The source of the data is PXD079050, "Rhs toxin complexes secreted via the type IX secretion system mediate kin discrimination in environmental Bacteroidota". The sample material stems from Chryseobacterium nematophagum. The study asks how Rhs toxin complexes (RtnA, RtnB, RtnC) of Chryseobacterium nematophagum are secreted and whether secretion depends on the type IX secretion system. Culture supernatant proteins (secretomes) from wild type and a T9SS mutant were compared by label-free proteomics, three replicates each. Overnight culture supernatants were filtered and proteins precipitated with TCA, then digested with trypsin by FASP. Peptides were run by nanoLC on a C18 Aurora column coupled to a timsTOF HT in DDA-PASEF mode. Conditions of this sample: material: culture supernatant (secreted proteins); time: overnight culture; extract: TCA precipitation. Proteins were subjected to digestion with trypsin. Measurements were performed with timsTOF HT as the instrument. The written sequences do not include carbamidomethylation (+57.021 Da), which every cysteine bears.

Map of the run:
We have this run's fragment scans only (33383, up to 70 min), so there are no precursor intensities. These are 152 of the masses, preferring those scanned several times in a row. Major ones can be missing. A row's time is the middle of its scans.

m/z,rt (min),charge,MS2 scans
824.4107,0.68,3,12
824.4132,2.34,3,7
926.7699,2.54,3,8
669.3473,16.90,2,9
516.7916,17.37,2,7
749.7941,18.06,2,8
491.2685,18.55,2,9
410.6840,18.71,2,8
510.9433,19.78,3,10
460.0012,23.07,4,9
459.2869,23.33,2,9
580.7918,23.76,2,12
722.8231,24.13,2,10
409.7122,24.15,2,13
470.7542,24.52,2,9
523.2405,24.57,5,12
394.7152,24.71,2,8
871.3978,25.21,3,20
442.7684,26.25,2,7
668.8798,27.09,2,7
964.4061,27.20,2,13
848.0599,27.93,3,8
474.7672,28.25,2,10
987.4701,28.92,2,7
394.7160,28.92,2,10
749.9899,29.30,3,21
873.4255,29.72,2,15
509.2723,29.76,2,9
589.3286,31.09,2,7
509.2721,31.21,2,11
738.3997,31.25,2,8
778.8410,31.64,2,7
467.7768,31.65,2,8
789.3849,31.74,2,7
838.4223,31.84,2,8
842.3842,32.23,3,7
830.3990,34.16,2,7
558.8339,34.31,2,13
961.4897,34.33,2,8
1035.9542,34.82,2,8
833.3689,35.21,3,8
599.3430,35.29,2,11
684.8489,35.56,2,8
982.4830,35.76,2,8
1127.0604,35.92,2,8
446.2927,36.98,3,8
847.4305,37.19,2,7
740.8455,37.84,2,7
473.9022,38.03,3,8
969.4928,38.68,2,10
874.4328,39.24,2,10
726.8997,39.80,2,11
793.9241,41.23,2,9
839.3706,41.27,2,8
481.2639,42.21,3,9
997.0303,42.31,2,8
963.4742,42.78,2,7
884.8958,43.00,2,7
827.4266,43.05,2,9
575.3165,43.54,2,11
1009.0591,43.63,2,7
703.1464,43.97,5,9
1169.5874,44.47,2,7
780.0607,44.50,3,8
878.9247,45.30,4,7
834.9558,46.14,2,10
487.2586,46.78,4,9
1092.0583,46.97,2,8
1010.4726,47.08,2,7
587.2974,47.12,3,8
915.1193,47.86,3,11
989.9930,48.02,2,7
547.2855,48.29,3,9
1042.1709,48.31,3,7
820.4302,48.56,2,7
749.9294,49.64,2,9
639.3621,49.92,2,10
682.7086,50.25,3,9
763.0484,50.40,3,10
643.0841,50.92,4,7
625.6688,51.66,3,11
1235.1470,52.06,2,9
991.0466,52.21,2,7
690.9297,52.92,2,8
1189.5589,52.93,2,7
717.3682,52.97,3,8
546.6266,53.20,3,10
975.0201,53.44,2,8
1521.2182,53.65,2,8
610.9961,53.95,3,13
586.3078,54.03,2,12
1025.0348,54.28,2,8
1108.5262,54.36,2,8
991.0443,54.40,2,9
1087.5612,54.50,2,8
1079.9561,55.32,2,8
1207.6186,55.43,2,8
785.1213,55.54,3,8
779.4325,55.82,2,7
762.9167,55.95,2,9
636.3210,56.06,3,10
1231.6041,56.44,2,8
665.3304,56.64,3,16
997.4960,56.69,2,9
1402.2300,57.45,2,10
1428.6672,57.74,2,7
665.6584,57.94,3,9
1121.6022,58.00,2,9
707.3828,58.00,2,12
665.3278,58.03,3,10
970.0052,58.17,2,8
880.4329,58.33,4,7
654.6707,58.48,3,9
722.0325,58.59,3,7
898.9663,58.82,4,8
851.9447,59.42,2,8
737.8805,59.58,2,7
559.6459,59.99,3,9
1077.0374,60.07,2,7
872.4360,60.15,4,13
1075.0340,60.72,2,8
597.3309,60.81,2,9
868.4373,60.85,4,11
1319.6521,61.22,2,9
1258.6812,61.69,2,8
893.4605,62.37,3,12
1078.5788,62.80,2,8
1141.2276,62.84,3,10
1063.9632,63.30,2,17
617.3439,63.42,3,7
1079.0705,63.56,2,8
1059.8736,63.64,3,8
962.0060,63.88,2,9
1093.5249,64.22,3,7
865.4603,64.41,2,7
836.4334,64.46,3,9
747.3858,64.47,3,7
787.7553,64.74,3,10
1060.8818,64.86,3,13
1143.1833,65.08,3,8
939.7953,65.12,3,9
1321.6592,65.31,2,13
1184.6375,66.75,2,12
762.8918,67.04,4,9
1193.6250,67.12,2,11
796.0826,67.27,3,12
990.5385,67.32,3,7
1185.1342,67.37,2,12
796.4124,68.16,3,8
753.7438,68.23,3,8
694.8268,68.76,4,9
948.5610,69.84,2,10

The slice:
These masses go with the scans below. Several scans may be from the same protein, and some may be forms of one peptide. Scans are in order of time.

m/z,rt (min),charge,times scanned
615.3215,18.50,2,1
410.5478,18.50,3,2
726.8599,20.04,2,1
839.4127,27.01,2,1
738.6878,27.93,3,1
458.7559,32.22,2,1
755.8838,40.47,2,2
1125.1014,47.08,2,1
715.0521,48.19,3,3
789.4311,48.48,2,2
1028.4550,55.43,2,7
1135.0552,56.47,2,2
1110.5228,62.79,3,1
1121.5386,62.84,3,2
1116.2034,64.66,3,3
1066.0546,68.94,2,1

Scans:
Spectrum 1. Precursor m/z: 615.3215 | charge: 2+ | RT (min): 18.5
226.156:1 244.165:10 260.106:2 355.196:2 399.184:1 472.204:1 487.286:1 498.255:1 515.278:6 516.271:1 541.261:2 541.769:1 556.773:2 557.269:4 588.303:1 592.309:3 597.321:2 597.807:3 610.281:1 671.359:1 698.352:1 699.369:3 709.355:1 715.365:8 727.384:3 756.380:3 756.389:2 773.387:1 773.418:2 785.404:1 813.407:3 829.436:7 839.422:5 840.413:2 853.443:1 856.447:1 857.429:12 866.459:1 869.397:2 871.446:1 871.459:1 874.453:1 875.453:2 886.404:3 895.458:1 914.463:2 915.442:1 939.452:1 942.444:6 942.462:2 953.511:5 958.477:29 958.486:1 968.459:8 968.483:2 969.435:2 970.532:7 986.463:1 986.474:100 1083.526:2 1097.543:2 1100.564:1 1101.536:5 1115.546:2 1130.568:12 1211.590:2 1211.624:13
Matched peaks:
244.17 → y2
715.37 → y7
871.46 → y8
970.53 → y9
1130.57 → y10
260.11 → b2
515.28 → b4
699.37 → b6
756.38 → b7
857.43 → b8
986.47 → b9
1083.53 → b10
226.16 → y2-18
355.20 → y3-18
853.44 → y8-18
953.51 → y9-17
556.77 → y10-18(2+)
557.27 → y10-17(2+)
498.26 → b4-17
839.42 → b8-18
840.41 → b8-17
968.46 → b9-18
969.44 → b9-17
829.44 → a8
958.48 → a9
472.20 → internal PSGTE
Peptide candidates:
1. VCVRPSGTEPK (confidence 0.99)
From: Phospho-sugar mutase (D1632_11660, A0A3M7L8J5)

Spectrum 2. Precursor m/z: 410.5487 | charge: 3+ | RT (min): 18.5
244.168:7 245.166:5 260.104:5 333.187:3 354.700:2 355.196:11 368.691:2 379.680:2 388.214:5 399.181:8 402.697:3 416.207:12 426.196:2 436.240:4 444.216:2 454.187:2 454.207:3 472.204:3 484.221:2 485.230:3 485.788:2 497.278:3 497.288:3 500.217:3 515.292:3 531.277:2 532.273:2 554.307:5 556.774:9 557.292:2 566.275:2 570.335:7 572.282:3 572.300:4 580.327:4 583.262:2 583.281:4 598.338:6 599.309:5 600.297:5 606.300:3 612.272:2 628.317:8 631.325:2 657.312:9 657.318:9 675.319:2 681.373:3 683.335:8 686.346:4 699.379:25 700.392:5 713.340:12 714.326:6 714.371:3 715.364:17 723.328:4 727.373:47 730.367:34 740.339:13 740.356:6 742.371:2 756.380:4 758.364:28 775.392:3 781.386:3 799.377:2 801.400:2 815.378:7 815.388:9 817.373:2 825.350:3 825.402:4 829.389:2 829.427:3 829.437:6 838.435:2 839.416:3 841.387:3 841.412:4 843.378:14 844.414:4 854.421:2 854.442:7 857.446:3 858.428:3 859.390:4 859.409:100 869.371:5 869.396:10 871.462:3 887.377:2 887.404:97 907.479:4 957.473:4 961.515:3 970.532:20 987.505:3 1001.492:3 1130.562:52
The same neutral mass as scan 1, in a different charge state and at about the same time. Recurring here: that scan's b2, b7, y2, y7, y8, y9 and y10.
Matched peaks:
244.17 → y2
531.28 → y5
715.36 → y7
871.46 → y8
436.24 → y8(2+)
970.53 → y9
1130.56 → y10
260.10 → b2
756.38 → b7
355.20 → y3-18
600.30 → y6-18
854.44 → y8-17
556.77 → y10-18(2+)
839.42 → b8-18
485.23 → b9-17(2+)
Peptide candidates:
1. VCVRPSGTEPK (confidence 0.99)
From: Phospho-sugar mutase (D1632_11660, A0A3M7L8J5)

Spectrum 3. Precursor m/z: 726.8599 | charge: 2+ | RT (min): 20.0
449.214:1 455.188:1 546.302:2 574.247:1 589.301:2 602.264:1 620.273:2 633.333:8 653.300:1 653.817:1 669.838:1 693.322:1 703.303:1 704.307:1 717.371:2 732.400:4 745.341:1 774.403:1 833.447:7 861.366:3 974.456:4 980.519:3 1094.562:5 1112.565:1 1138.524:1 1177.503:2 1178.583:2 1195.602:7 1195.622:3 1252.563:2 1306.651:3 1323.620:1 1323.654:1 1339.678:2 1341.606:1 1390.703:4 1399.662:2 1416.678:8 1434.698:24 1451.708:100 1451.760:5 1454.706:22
Matched peaks:
546.30 → y4
633.33 → y5
732.40 → y6
833.45 → y7
980.52 → y8
1094.56 → y9
1195.60 → y10
1323.65 → y11
620.27 → b5
1178.58 → y10-17
589.30 → y10-18(2+)
1306.65 → y11-17
653.82 → y11-17(2+)
455.19 → b4-18
602.26 → b5-18
703.30 → b6-18
Peptide candidates:
1. EQTNFTVSKNER (confidence 0.99)
From: Phospho-sugar mutase (D1632_11660, A0A3M7L8J5)

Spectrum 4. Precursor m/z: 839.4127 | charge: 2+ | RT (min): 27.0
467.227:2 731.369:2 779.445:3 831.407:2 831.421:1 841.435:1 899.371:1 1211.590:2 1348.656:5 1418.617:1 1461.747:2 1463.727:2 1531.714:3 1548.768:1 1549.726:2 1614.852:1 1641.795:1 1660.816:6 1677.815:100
Matched peaks:
779.45 → y6
1211.59 → y10
1348.66 → y11
1461.75 → y12
731.37 → y12(2+)
1548.77 → y13
467.23 → b4
899.37 → b8
1418.62 → b12
1531.71 → b13
1677.82 → precursor
Peptide candidates:
1. ESIHSETDFRDTLK (confidence 0.99)
From: Phospho-sugar mutase (D1632_11660, A0A3M7L8J5)

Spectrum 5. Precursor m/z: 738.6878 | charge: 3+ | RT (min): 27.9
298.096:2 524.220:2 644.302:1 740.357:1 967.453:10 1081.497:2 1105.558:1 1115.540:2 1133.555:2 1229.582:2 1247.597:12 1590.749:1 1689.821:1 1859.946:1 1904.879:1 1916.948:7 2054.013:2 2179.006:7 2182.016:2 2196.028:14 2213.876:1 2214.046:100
Matched peaks:
644.30 → y5
967.45 → y8
1081.50 → y9
1590.75 → y14
1689.82 → y15
1859.95 → y17
1916.95 → y18
2054.01 → y19
298.10 → b2
1133.56 → b11
1247.60 → b12
1904.88 → b18
1115.54 → b11-18
1229.58 → b12-18
1105.56 → a11
2214.05 → precursor
Peptide candidates:
1. CHGGIVLTASHNPPEYNGYK (confidence 0.90)
From: Phospho-sugar mutase (D1632_11660, A0A3M7L8J5)

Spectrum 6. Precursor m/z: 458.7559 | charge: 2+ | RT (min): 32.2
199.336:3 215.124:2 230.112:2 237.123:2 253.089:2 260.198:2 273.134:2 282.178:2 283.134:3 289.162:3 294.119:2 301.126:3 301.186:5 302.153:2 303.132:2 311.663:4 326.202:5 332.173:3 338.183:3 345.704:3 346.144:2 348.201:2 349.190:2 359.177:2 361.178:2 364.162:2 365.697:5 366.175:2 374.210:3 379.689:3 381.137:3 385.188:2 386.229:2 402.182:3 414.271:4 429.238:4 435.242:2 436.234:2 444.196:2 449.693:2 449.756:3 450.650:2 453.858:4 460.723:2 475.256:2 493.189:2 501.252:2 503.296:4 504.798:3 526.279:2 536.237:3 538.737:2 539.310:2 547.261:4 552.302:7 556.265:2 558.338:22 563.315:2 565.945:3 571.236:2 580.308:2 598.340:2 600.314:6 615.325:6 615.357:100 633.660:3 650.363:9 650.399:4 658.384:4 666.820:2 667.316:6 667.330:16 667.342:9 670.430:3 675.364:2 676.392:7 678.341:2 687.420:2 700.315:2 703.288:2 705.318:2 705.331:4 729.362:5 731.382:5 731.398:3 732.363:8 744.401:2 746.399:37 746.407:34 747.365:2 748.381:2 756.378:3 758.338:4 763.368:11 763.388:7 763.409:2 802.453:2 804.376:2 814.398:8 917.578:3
Matched peaks:
289.16 → y2
558.34 → y5
615.36 → y6
746.40 → y7
302.15 → b3
359.18 → b4
449.76 → precursor-18(2+)
Peptide candidates:
1. GIMGVGINR (confidence 0.95)
From: Phospho-sugar mutase (D1632_11660, A0A3M7L8J5)

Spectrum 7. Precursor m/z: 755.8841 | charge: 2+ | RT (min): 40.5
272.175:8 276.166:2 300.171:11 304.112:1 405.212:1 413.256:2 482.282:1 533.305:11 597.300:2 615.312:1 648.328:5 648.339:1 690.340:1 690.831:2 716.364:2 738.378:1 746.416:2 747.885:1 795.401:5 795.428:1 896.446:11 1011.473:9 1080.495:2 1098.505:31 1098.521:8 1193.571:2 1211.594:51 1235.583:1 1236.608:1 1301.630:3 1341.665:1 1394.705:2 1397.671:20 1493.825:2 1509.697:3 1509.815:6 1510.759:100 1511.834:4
Matched peaks:
276.17 → y2
405.21 → y3
533.31 → y4
648.33 → y5
795.40 → y6
896.45 → y7
1011.47 → y8
1098.51 → y9
1211.59 → y10
1397.67 → y11
300.17 → b2
413.26 → b3
615.31 → b5
716.36 → b6
1235.58 → b10
1080.50 → y9-18
1193.57 → y10-18
690.34 → y11-18(2+)
690.83 → y11-17(2+)
482.28 → b4-18
597.30 → b5-18
272.18 → a2
1510.76 → precursor
304.11 → internal SDT
Peptide candidates:
1. LWLSDTFDKETR (confidence 0.99)
From: Phospho-sugar mutase (D1632_11660, A0A3M7L8J5)

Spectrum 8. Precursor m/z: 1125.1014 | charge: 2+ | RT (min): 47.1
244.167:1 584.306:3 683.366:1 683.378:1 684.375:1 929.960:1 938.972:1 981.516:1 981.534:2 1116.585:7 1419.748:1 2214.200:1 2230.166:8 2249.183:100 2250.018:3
Matched peaks:
244.17 → y2
981.53 → y9
1419.75 → y13
584.31 → b5
683.38 → b6
1116.59 → precursor-17(2+)
2249.18 → precursor
Peptide candidates:
1. ENLNIVFTSIHGTTYTTIPK (confidence 0.90)
From: Phospho-sugar mutase (D1632_11660, A0A3M7L8J5)

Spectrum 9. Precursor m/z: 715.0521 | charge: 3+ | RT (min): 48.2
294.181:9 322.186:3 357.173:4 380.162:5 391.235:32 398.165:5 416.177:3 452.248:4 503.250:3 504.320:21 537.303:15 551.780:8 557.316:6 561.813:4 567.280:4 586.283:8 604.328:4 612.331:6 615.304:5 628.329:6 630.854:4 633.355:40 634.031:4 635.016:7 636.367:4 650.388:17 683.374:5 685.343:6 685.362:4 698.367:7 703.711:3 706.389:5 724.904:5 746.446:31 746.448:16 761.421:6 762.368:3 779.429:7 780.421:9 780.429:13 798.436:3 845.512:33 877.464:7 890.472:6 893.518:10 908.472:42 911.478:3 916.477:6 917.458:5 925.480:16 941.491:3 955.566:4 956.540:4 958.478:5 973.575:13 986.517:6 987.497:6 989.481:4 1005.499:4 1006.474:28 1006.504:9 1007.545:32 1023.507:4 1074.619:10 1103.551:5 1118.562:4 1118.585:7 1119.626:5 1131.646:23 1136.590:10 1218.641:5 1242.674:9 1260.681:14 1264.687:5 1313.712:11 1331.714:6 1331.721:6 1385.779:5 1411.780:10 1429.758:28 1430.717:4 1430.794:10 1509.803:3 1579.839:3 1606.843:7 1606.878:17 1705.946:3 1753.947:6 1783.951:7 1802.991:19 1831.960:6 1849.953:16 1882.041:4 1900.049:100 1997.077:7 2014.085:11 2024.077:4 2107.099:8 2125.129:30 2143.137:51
Matched peaks:
294.18 → y2
537.30 → y4
650.39 → y5
779.43 → y6
908.47 → y7
1007.55 → y8
604.33 → y10(2+)
1264.69 → y11
724.90 → y13(2+)
1705.95 → y15
1802.99 → y16
1900.05 → y17
2014.09 → y18
1023.51 → b10
1136.59 → b11
1606.84 → b15
1849.95 → b17
925.48 → b17(2+)
633.36 → y5-17
761.42 → y6-18
890.47 → y7-18
1430.79 → y13-18
780.42 → y14-18(2+)
1882.04 → y17-18
1997.08 → y18-17
1005.50 → b10-18
1006.47 → b10-17
503.25 → b10-18(2+)
1118.59 → b11-18
1218.64 → b12-17
1831.96 → b17-18
916.48 → b17-18(2+)
2143.14 → precursor
452.25 → internal PPKE
Peptide candidates:
1. ENPPKELAGSLVEEIKDFK (confidence 0.99)
From: Phospho-sugar mutase (D1632_11660, A0A3M7L8J5)

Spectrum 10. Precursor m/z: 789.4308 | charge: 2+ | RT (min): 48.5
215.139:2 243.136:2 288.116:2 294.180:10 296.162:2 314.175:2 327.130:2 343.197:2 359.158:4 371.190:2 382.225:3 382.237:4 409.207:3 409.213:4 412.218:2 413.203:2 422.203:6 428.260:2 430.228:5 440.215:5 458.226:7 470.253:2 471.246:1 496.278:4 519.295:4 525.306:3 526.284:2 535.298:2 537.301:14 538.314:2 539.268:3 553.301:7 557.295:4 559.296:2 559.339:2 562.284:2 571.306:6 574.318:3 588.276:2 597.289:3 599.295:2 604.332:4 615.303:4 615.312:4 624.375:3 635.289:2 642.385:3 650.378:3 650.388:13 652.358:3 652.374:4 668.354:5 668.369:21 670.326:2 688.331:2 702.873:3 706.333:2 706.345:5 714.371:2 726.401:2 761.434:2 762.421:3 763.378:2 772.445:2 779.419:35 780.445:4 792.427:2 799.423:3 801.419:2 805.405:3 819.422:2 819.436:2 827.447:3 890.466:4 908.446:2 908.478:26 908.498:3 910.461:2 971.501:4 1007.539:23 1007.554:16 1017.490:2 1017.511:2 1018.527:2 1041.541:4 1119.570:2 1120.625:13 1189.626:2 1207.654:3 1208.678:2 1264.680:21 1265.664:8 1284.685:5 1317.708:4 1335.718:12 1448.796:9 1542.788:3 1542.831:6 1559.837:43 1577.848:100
Compared with scan 9, the neutral mass is about 565.29 Da lighter. Recurring here: scan 9's y2, y4, y5, y6, y7, y8, y10(2+) and y11. Shifted by that mass: that scan's b10 to 458.23 (b5 here), b11 to 571.31 (b6 here), b15 to 1041.54 (b10 here), b17 to 1284.69 (b12 here), y18 to 1448.80 (y13 here).
Matched peaks:
294.18 → y2
409.21 → y3
537.30 → y4
650.39 → y5
779.42 → y6
908.48 → y7
1007.54 → y8
1120.63 → y9
1207.65 → y10
604.33 → y10(2+)
1264.68 → y11
1335.72 → y12
668.37 → y12(2+)
1448.80 → y13
243.14 → b2
314.18 → b3
371.19 → b4
458.23 → b5
571.31 → b6
799.42 → b8
1041.54 → b10
1284.69 → b12
519.30 → y4-18
761.43 → y6-18
890.47 → y7-18
1189.63 → y10-18
1317.71 → y12-18
296.16 → b3-18
440.22 → b5-18
553.30 → b6-18
652.37 → b7-18
910.46 → b9-18
215.14 → a2
343.20 → a4
430.23 → a5
1577.85 → precursor
471.25 → internal LVEE
Peptide candidates:
1. ELAGSLVEEIKDFK (confidence 0.99)
From: Phospho-sugar mutase (D1632_11660, A0A3M7L8J5)

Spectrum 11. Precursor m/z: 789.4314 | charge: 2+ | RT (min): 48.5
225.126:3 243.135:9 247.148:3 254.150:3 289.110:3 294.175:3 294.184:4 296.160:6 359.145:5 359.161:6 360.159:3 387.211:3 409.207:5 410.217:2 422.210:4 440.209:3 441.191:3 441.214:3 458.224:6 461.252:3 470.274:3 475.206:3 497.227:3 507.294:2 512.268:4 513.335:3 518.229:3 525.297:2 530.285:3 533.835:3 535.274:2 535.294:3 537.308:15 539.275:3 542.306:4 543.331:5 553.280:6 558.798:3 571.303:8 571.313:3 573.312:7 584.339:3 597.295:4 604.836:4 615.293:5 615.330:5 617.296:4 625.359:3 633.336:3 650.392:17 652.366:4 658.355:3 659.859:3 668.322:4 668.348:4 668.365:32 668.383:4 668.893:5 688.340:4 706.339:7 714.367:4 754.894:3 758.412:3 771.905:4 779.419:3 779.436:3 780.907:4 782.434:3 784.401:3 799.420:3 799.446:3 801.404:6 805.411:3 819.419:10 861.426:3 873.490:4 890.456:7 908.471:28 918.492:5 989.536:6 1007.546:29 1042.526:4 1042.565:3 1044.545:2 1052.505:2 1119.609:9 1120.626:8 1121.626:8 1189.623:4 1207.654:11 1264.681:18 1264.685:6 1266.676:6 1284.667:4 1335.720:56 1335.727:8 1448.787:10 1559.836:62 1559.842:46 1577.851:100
Same precursor as scan 10 and at about the same time. Recurring here: that scan's y7, y8, y9, y10, y11, y12, y12(2+) and y13.
Matched peaks:
294.18 → y2
409.21 → y3
537.31 → y4
650.39 → y5
779.44 → y6
908.47 → y7
1007.55 → y8
1120.63 → y9
1207.65 → y10
1264.68 → y11
1335.72 → y12
668.37 → y12(2+)
1448.79 → y13
243.14 → b2
458.22 → b5
571.31 → b6
799.42 → b8
1284.67 → b12
890.46 → y7-18
989.54 → y8-18
1189.62 → y10-18
659.86 → y12-17(2+)
225.13 → b2-18
296.16 → b3-18
440.21 → b5-18
652.37 → b7-18
1266.68 → b12-18
780.91 → precursor-17(2+)
1577.85 → precursor
1121.63 → y9 isotope
Peptide candidates:
1. ELAGSLVEEIKDFK (confidence 0.99)
From: Phospho-sugar mutase (D1632_11660, A0A3M7L8J5)

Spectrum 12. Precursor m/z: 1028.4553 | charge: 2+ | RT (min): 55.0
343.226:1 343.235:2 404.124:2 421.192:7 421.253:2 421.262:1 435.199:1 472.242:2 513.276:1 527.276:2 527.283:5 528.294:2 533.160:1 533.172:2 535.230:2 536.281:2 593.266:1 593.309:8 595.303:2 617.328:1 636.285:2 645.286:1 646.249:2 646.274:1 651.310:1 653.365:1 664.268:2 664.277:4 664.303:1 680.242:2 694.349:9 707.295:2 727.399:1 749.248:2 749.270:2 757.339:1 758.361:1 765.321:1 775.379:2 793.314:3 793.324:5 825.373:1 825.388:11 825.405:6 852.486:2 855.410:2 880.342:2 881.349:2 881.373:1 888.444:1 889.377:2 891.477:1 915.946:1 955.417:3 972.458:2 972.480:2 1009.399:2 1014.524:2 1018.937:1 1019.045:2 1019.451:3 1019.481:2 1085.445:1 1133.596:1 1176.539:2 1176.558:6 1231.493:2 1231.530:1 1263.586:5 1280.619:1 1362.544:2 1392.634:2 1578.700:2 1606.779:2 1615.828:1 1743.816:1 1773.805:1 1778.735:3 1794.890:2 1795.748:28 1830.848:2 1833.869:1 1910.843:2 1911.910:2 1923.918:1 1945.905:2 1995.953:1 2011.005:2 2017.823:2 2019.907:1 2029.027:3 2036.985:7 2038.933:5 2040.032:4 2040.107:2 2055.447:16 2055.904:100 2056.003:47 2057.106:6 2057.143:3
Matched peaks:
421.25 → y3
536.28 → y4
593.31 → y5
694.35 → y6
825.39 → y7
972.46 → y8
1176.56 → y10
1263.59 → y11
1392.63 → y12
1578.70 → y14
1795.75 → y16
421.19 → b3
535.23 → b5
664.28 → b6
793.31 → b7
880.34 → b8
1231.49 → b11
1362.54 → b12
955.42 → y8-17
1778.74 → y16-17
889.38 → y16-18(2+)
646.27 → b6-18
1009.40 → b9-18
765.32 → a7
1019.45 → precursor-18(2+)
404.12 → internal CGGE
881.35 → b8 isotope
Peptide candidates:
1. FICGGEESFGFMTGDFVR (confidence 0.99)
From: Phospho-sugar mutase (D1632_11660, A0A3M7L8J5)

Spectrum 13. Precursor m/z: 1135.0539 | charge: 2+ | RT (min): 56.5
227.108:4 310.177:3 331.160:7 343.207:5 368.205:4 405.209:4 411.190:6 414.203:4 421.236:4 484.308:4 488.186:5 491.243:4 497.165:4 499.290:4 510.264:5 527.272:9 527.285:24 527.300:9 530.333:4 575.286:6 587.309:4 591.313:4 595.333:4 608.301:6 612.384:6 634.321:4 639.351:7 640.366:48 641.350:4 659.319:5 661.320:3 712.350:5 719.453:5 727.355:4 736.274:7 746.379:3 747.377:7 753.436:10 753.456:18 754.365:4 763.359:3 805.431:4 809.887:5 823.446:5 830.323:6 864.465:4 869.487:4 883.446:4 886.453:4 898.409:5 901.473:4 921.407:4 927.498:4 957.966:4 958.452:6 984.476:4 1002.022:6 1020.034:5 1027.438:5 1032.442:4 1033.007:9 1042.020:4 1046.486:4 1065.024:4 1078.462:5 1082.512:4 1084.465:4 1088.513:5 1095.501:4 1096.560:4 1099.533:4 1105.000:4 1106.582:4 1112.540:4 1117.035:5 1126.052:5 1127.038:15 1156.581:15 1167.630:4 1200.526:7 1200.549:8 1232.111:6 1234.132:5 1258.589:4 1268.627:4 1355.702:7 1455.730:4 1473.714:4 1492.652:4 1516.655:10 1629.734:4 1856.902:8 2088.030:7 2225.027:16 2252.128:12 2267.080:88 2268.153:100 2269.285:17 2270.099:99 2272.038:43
Matched peaks:
310.18 → y2
1200.55 → y10
1516.66 → y13
1629.73 → y14
1042.02 → y18(2+)
414.20 → b4
527.29 → b5
640.37 → b6
753.46 → b7
1156.58 → b11
1095.50 → y9-18
1033.01 → y18-18(2+)
510.26 → b5-17
499.29 → a5
1126.05 → precursor-18(2+)
Peptide candidates:
1. DAVQLLIDSNSPDLEDSFYK (confidence 0.90)
From: Phospho-sugar mutase (D1632_11660, A0A3M7L8J5)

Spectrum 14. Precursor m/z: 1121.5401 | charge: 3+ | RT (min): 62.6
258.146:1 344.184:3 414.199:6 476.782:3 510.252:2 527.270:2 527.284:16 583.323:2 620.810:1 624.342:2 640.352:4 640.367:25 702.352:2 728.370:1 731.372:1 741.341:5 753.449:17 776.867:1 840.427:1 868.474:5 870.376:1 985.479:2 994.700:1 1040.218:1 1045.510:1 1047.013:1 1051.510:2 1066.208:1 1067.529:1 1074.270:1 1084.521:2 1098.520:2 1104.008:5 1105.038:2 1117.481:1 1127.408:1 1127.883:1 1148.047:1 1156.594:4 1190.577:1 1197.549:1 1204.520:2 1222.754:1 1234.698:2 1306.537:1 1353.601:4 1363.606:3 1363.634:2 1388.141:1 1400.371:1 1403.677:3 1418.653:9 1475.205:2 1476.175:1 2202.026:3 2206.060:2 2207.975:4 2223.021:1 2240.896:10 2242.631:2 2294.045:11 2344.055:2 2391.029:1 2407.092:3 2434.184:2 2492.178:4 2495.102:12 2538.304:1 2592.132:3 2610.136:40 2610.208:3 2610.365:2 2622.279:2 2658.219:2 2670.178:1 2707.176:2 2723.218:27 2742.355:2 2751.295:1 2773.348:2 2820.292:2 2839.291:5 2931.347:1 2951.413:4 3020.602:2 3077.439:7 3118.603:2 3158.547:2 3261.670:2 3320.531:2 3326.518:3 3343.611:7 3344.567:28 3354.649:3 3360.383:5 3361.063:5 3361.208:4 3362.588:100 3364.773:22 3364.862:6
Compared with scan 13, this peptide measures about 1093.51 Da heavier. Shared peaks include that scan's b4, b5, b6, b7 and b11. Moved by the same mass: scan 13's y2 to 1403.68 (y12 here), y10 to 2294.05 (y20 here), y13 to 2610.14 (y23 here), y14 to 2723.22 (y24 here).
Matched peaks:
741.34 → y7
870.38 → y8
620.81 → y11(2+)
1403.68 → y12
1104.01 → y19(2+)
2294.05 → y20
1204.52 → y21(2+)
2495.10 → y22
2610.14 → y23
2723.22 → y24
1418.65 → y25(2+)
1475.21 → y26(2+)
3077.44 → y27
414.20 → b4
527.28 → b5
640.37 → b6
753.45 → b7
868.47 → b8
1156.59 → b11
1190.58 → b21(2+)
2622.28 → b23
2391.03 → y21-17
2592.13 → y23-18
1353.60 → y24-17(2+)
2931.35 → y26-18
3158.55 → y28-18
510.25 → b5-17
2751.30 → b24-18
258.15 → a3
3362.59 → precursor
Peptide candidates:
1. DAVQLLIDSNSPDLEDSFYKELEFGTGGM(+15.99)R (confidence 0.90)
From: Phospho-sugar mutase (D1632_11660, A0A3M7L8J5)

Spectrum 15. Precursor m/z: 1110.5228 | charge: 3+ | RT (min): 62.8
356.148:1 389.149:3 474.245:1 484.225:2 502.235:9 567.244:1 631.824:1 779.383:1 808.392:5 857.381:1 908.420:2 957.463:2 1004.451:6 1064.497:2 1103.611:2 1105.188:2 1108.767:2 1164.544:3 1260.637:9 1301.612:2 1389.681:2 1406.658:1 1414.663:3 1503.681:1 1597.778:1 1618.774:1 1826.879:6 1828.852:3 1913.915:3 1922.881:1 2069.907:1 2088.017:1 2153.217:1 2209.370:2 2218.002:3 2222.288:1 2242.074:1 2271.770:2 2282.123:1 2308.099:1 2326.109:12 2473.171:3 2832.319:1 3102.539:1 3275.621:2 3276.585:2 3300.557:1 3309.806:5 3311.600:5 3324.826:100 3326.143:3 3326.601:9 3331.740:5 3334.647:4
Matched peaks:
779.38 → y7
908.42 → y8
1260.64 → y12
1389.68 → y13
808.39 → y15(2+)
1826.88 → y17
1913.92 → y18
957.46 → y18(2+)
1064.50 → y20(2+)
2326.11 → y22
2473.17 → y23
1414.66 → y27(2+)
389.15 → b3
502.24 → b4
857.38 → b8
1004.45 → b9
1301.61 → b12
1503.68 → b14
2069.91 → b19
1597.78 → y15-18
2308.10 → y22-18
484.23 → b4-18
1922.88 → b18-18
356.15 → internal PEE
567.24 → internal PNPEE
Peptide candidates:
1. EQMIPSGNFPTVDSPNPEEPAALEMAMDLAK (confidence 0.90)
From: Phospho-sugar mutase (D1632_11660, A0A3M7L8J5)

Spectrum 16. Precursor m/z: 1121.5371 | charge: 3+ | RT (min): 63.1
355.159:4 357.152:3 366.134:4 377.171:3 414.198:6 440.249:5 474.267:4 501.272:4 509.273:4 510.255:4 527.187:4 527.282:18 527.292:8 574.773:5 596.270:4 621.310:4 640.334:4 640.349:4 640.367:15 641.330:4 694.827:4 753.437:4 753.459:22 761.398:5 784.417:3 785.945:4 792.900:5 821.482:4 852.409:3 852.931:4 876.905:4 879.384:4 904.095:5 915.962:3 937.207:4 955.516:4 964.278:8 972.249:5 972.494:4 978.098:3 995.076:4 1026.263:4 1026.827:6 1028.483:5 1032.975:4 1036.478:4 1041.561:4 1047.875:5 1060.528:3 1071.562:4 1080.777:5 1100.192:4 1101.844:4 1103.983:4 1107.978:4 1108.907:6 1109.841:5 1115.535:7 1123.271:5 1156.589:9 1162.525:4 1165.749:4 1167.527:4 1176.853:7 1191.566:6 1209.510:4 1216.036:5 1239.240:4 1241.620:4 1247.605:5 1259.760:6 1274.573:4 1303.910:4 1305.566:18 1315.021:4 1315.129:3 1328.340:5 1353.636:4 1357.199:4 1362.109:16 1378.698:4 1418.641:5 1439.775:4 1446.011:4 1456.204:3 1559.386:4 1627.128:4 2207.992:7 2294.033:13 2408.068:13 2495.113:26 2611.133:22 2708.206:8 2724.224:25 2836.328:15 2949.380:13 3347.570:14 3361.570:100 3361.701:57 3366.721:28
The same precursor as scan 14 and at about the same time. Recurring here: that scan's b5, b6, b7, b11, y19(2+), y20, y22 and y25(2+).
Matched peaks:
876.91 → y15(2+)
1103.98 → y19(2+)
2294.03 → y20
2408.07 → y21
2495.11 → y22
1305.57 → y23(2+)
1362.11 → y24(2+)
2836.33 → y25
1418.64 → y25(2+)
2949.38 → y26
414.20 → b4
527.28 → b5
640.37 → b6
753.46 → b7
955.52 → b9
1156.59 → b11
509.27 → b5-18
510.26 → b5-17
1100.19 → precursor-64(3+)
1115.54 → precursor-18(3+)
Peptide candidates:
1. DAVQLLIDSNSPDLEDSFYKELEFGTGGM(+15.99)R (confidence 0.90)
From: Phospho-sugar mutase (D1632_11660, A0A3M7L8J5)

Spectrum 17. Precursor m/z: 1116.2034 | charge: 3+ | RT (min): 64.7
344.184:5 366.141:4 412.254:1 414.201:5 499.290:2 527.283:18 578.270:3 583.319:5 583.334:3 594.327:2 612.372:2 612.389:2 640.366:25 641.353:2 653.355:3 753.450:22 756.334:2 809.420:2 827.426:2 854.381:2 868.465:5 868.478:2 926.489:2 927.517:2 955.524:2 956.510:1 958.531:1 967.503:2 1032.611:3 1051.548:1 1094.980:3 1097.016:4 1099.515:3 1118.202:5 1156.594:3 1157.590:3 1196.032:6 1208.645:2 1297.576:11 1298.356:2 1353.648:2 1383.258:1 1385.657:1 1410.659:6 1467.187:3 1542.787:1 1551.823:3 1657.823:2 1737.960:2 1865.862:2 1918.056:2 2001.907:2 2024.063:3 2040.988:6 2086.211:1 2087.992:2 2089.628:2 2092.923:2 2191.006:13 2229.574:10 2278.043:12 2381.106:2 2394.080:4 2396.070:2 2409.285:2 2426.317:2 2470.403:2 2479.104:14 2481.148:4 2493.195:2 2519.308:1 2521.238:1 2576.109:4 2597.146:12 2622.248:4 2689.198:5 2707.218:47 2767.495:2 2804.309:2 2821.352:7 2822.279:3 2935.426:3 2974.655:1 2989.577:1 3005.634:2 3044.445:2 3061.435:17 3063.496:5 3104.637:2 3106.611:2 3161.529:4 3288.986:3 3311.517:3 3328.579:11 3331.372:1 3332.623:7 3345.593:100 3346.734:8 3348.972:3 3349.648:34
Compared with scan 16, this peptide measures about 16.00 Da lighter. Recurring here: that scan's b4, b5, b6, b7, b9 and b11. Shifted by that mass, divided by the ion's charge: that scan's y20 to 2278.04, y22 to 2479.10, y23(2+) to 1297.58, y25(2+) to 1410.66.
Matched peaks:
578.27 → y6
854.38 → y8
1865.86 → y16
2191.01 → y19
2278.04 → y20
2479.10 → y22
1297.58 → y23(2+)
2707.22 → y24
1410.66 → y25(2+)
1467.19 → y26(2+)
3061.44 → y27
414.20 → b4
527.28 → b5
640.37 → b6
753.45 → b7
868.48 → b8
955.52 → b9
1156.59 → b11
2493.20 → b22
2622.25 → b23
2576.11 → y23-18
2689.20 → y24-18
3044.45 → y27-17
1051.55 → b10-18
499.29 → a5
612.37 → a6
927.52 → a9
412.25 → internal AVQL
1157.59 → b11 isotope
Peptide candidates:
1. DAVQLLIDSNSPDLEDSFYKELEFGTGGMR (confidence 0.90)
From: Phospho-sugar mutase (D1632_11660, A0A3M7L8J5)

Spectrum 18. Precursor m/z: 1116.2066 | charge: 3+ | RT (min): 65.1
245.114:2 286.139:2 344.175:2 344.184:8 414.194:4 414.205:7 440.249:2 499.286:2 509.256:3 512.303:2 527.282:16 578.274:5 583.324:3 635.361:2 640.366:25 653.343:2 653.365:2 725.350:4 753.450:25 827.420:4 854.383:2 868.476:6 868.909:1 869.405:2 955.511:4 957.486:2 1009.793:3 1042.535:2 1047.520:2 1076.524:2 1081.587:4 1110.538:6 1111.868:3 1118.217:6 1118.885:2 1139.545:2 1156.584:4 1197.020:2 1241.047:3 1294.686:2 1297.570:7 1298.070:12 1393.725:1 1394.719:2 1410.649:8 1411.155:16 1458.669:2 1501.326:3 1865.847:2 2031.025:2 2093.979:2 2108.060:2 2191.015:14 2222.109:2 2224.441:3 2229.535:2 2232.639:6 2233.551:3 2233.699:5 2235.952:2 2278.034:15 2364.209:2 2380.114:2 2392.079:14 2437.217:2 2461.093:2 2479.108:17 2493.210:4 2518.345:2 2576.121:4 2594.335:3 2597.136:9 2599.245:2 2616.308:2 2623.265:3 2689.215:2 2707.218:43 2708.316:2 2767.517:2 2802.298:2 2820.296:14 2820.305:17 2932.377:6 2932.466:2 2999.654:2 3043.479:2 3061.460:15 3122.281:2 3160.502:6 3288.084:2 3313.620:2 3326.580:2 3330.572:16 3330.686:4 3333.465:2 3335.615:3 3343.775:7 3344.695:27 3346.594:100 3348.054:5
The same precursor as scan 17 and at about the same time. The peaks in common include that scan's y16, y19, y20, y22, y23(2+), y24, y25(2+) and y27.
Matched peaks:
578.27 → y6
725.35 → y7
854.38 → y8
868.91 → y15(2+)
1865.85 → y16
2093.98 → y18
2191.02 → y19
2278.03 → y20
2392.08 → y21
2479.11 → y22
1297.57 → y23(2+)
2707.22 → y24
2820.31 → y25
1410.65 → y25(2+)
3061.46 → y27
3160.50 → y28
286.14 → b3
414.19 → b4
527.28 → b5
640.37 → b6
753.45 → b7
868.48 → b8
955.51 → b9
1156.58 → b11
2380.11 → b21
2493.21 → b22
2461.09 → y22-18
2576.12 → y23-18
2689.22 → y24-18
2802.30 → y25-18
1458.67 → y26-17(2+)
3043.48 → y27-18
1139.55 → b11-17
499.29 → a5
1110.54 → precursor-17(3+)
3346.59 → precursor
869.41 → y15(2+) isotope
1298.07 → y23(2+) isotope
1411.16 → y25(2+) isotope
Peptide candidates:
1. DAVQLLIDSNSPDLEDSFYKELEFGTGGMR (confidence 0.99)
From: Phospho-sugar mutase (D1632_11660, A0A3M7L8J5)

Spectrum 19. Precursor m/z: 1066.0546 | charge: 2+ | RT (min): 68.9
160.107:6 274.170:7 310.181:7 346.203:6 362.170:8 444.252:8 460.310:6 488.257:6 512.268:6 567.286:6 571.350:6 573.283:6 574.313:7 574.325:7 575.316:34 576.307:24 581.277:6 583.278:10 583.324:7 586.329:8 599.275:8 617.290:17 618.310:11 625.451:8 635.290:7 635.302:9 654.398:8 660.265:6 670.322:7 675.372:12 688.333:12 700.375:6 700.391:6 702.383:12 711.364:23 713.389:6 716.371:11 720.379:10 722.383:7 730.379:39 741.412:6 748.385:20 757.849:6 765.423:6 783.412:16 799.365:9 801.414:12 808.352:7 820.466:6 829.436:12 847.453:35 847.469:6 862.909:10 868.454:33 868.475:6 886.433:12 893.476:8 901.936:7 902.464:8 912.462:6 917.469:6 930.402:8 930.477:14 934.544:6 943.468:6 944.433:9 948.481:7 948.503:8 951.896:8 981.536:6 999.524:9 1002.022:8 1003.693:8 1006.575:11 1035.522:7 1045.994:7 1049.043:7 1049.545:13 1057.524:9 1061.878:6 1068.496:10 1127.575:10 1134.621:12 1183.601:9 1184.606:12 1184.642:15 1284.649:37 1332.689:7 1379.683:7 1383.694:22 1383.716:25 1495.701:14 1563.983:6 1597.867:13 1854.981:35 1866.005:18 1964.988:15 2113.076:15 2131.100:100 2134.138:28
Matched peaks:
346.20 → y3
574.33 → y5
868.45 → y7
981.54 → y8
1183.60 → y10
1284.65 → y11
1383.72 → y12
1597.87 → y14
1854.98 → y17
635.30 → b6
748.39 → b7
847.45 → b8
948.50 → b9
1035.52 → b10
617.29 → b6-18
730.38 → b7-18
829.44 → b8-18
1057.52 → precursor-17(2+)
2131.10 → precursor
1184.61 → y10 isotope
Peptide candidates:
1. EFIGSTIVTSDIFFDIAQK (confidence 0.99)
From: Phospho-sugar mutase (D1632_11660, A0A3M7L8J5)

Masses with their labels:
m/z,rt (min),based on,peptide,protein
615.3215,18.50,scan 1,VCVRPSGTEPK,Phospho-sugar mutase (A0A3M7L8J5)
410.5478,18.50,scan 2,VCVRPSGTEPK,Phospho-sugar mutase (A0A3M7L8J5)
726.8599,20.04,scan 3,EQTNFTVSKNER,Phospho-sugar mutase (A0A3M7L8J5)
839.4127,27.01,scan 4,ESIHSETDFRDTLK,Phospho-sugar mutase (A0A3M7L8J5)
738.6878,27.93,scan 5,CHGGIVLTASHNPPEYNGYK,Phospho-sugar mutase (A0A3M7L8J5)
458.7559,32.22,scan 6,GIMGVGINR,Phospho-sugar mutase (A0A3M7L8J5)
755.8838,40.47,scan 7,LWLSDTFDKETR,Phospho-sugar mutase (A0A3M7L8J5)
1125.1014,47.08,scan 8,ENLNIVFTSIHGTTYTTIPK,Phospho-sugar mutase (A0A3M7L8J5)
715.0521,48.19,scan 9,ENPPKELAGSLVEEIKDFK,Phospho-sugar mutase (A0A3M7L8J5)
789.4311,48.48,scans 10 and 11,ELAGSLVEEIKDFK,Phospho-sugar mutase (A0A3M7L8J5)
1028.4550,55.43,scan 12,FICGGEESFGFMTGDFVR,Phospho-sugar mutase (A0A3M7L8J5)
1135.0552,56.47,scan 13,DAVQLLIDSNSPDLEDSFYK,Phospho-sugar mutase (A0A3M7L8J5)
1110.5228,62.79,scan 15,EQMIPSGNFPTVDSPNPEEPAALEMAMDLAK,Phospho-sugar mutase (A0A3M7L8J5)
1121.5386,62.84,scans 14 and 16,DAVQLLIDSNSPDLEDSFYKELEFGTGGM(+15.99)R,Phospho-sugar mutase (A0A3M7L8J5)
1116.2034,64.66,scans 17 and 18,DAVQLLIDSNSPDLEDSFYKELEFGTGGMR,Phospho-sugar mutase (A0A3M7L8J5)
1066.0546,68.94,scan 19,EFIGSTIVTSDIFFDIAQK,Phospho-sugar mutase (A0A3M7L8J5)

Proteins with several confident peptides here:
- Scans 1, 2, 3, 4, 5, 6, 7, 8, 9, 10, 11, 12, 13, 14, 15, 16, 17, 18 and 19: 14 peptides of Phospho-sugar mutase (D1632_11660, A0A3M7L8J5). These scans cover residues 9-59, 136-155, 220-239, 254-284, 342-360, 388-405, 471-501, 523-533 and 542-555 of its 571 residues.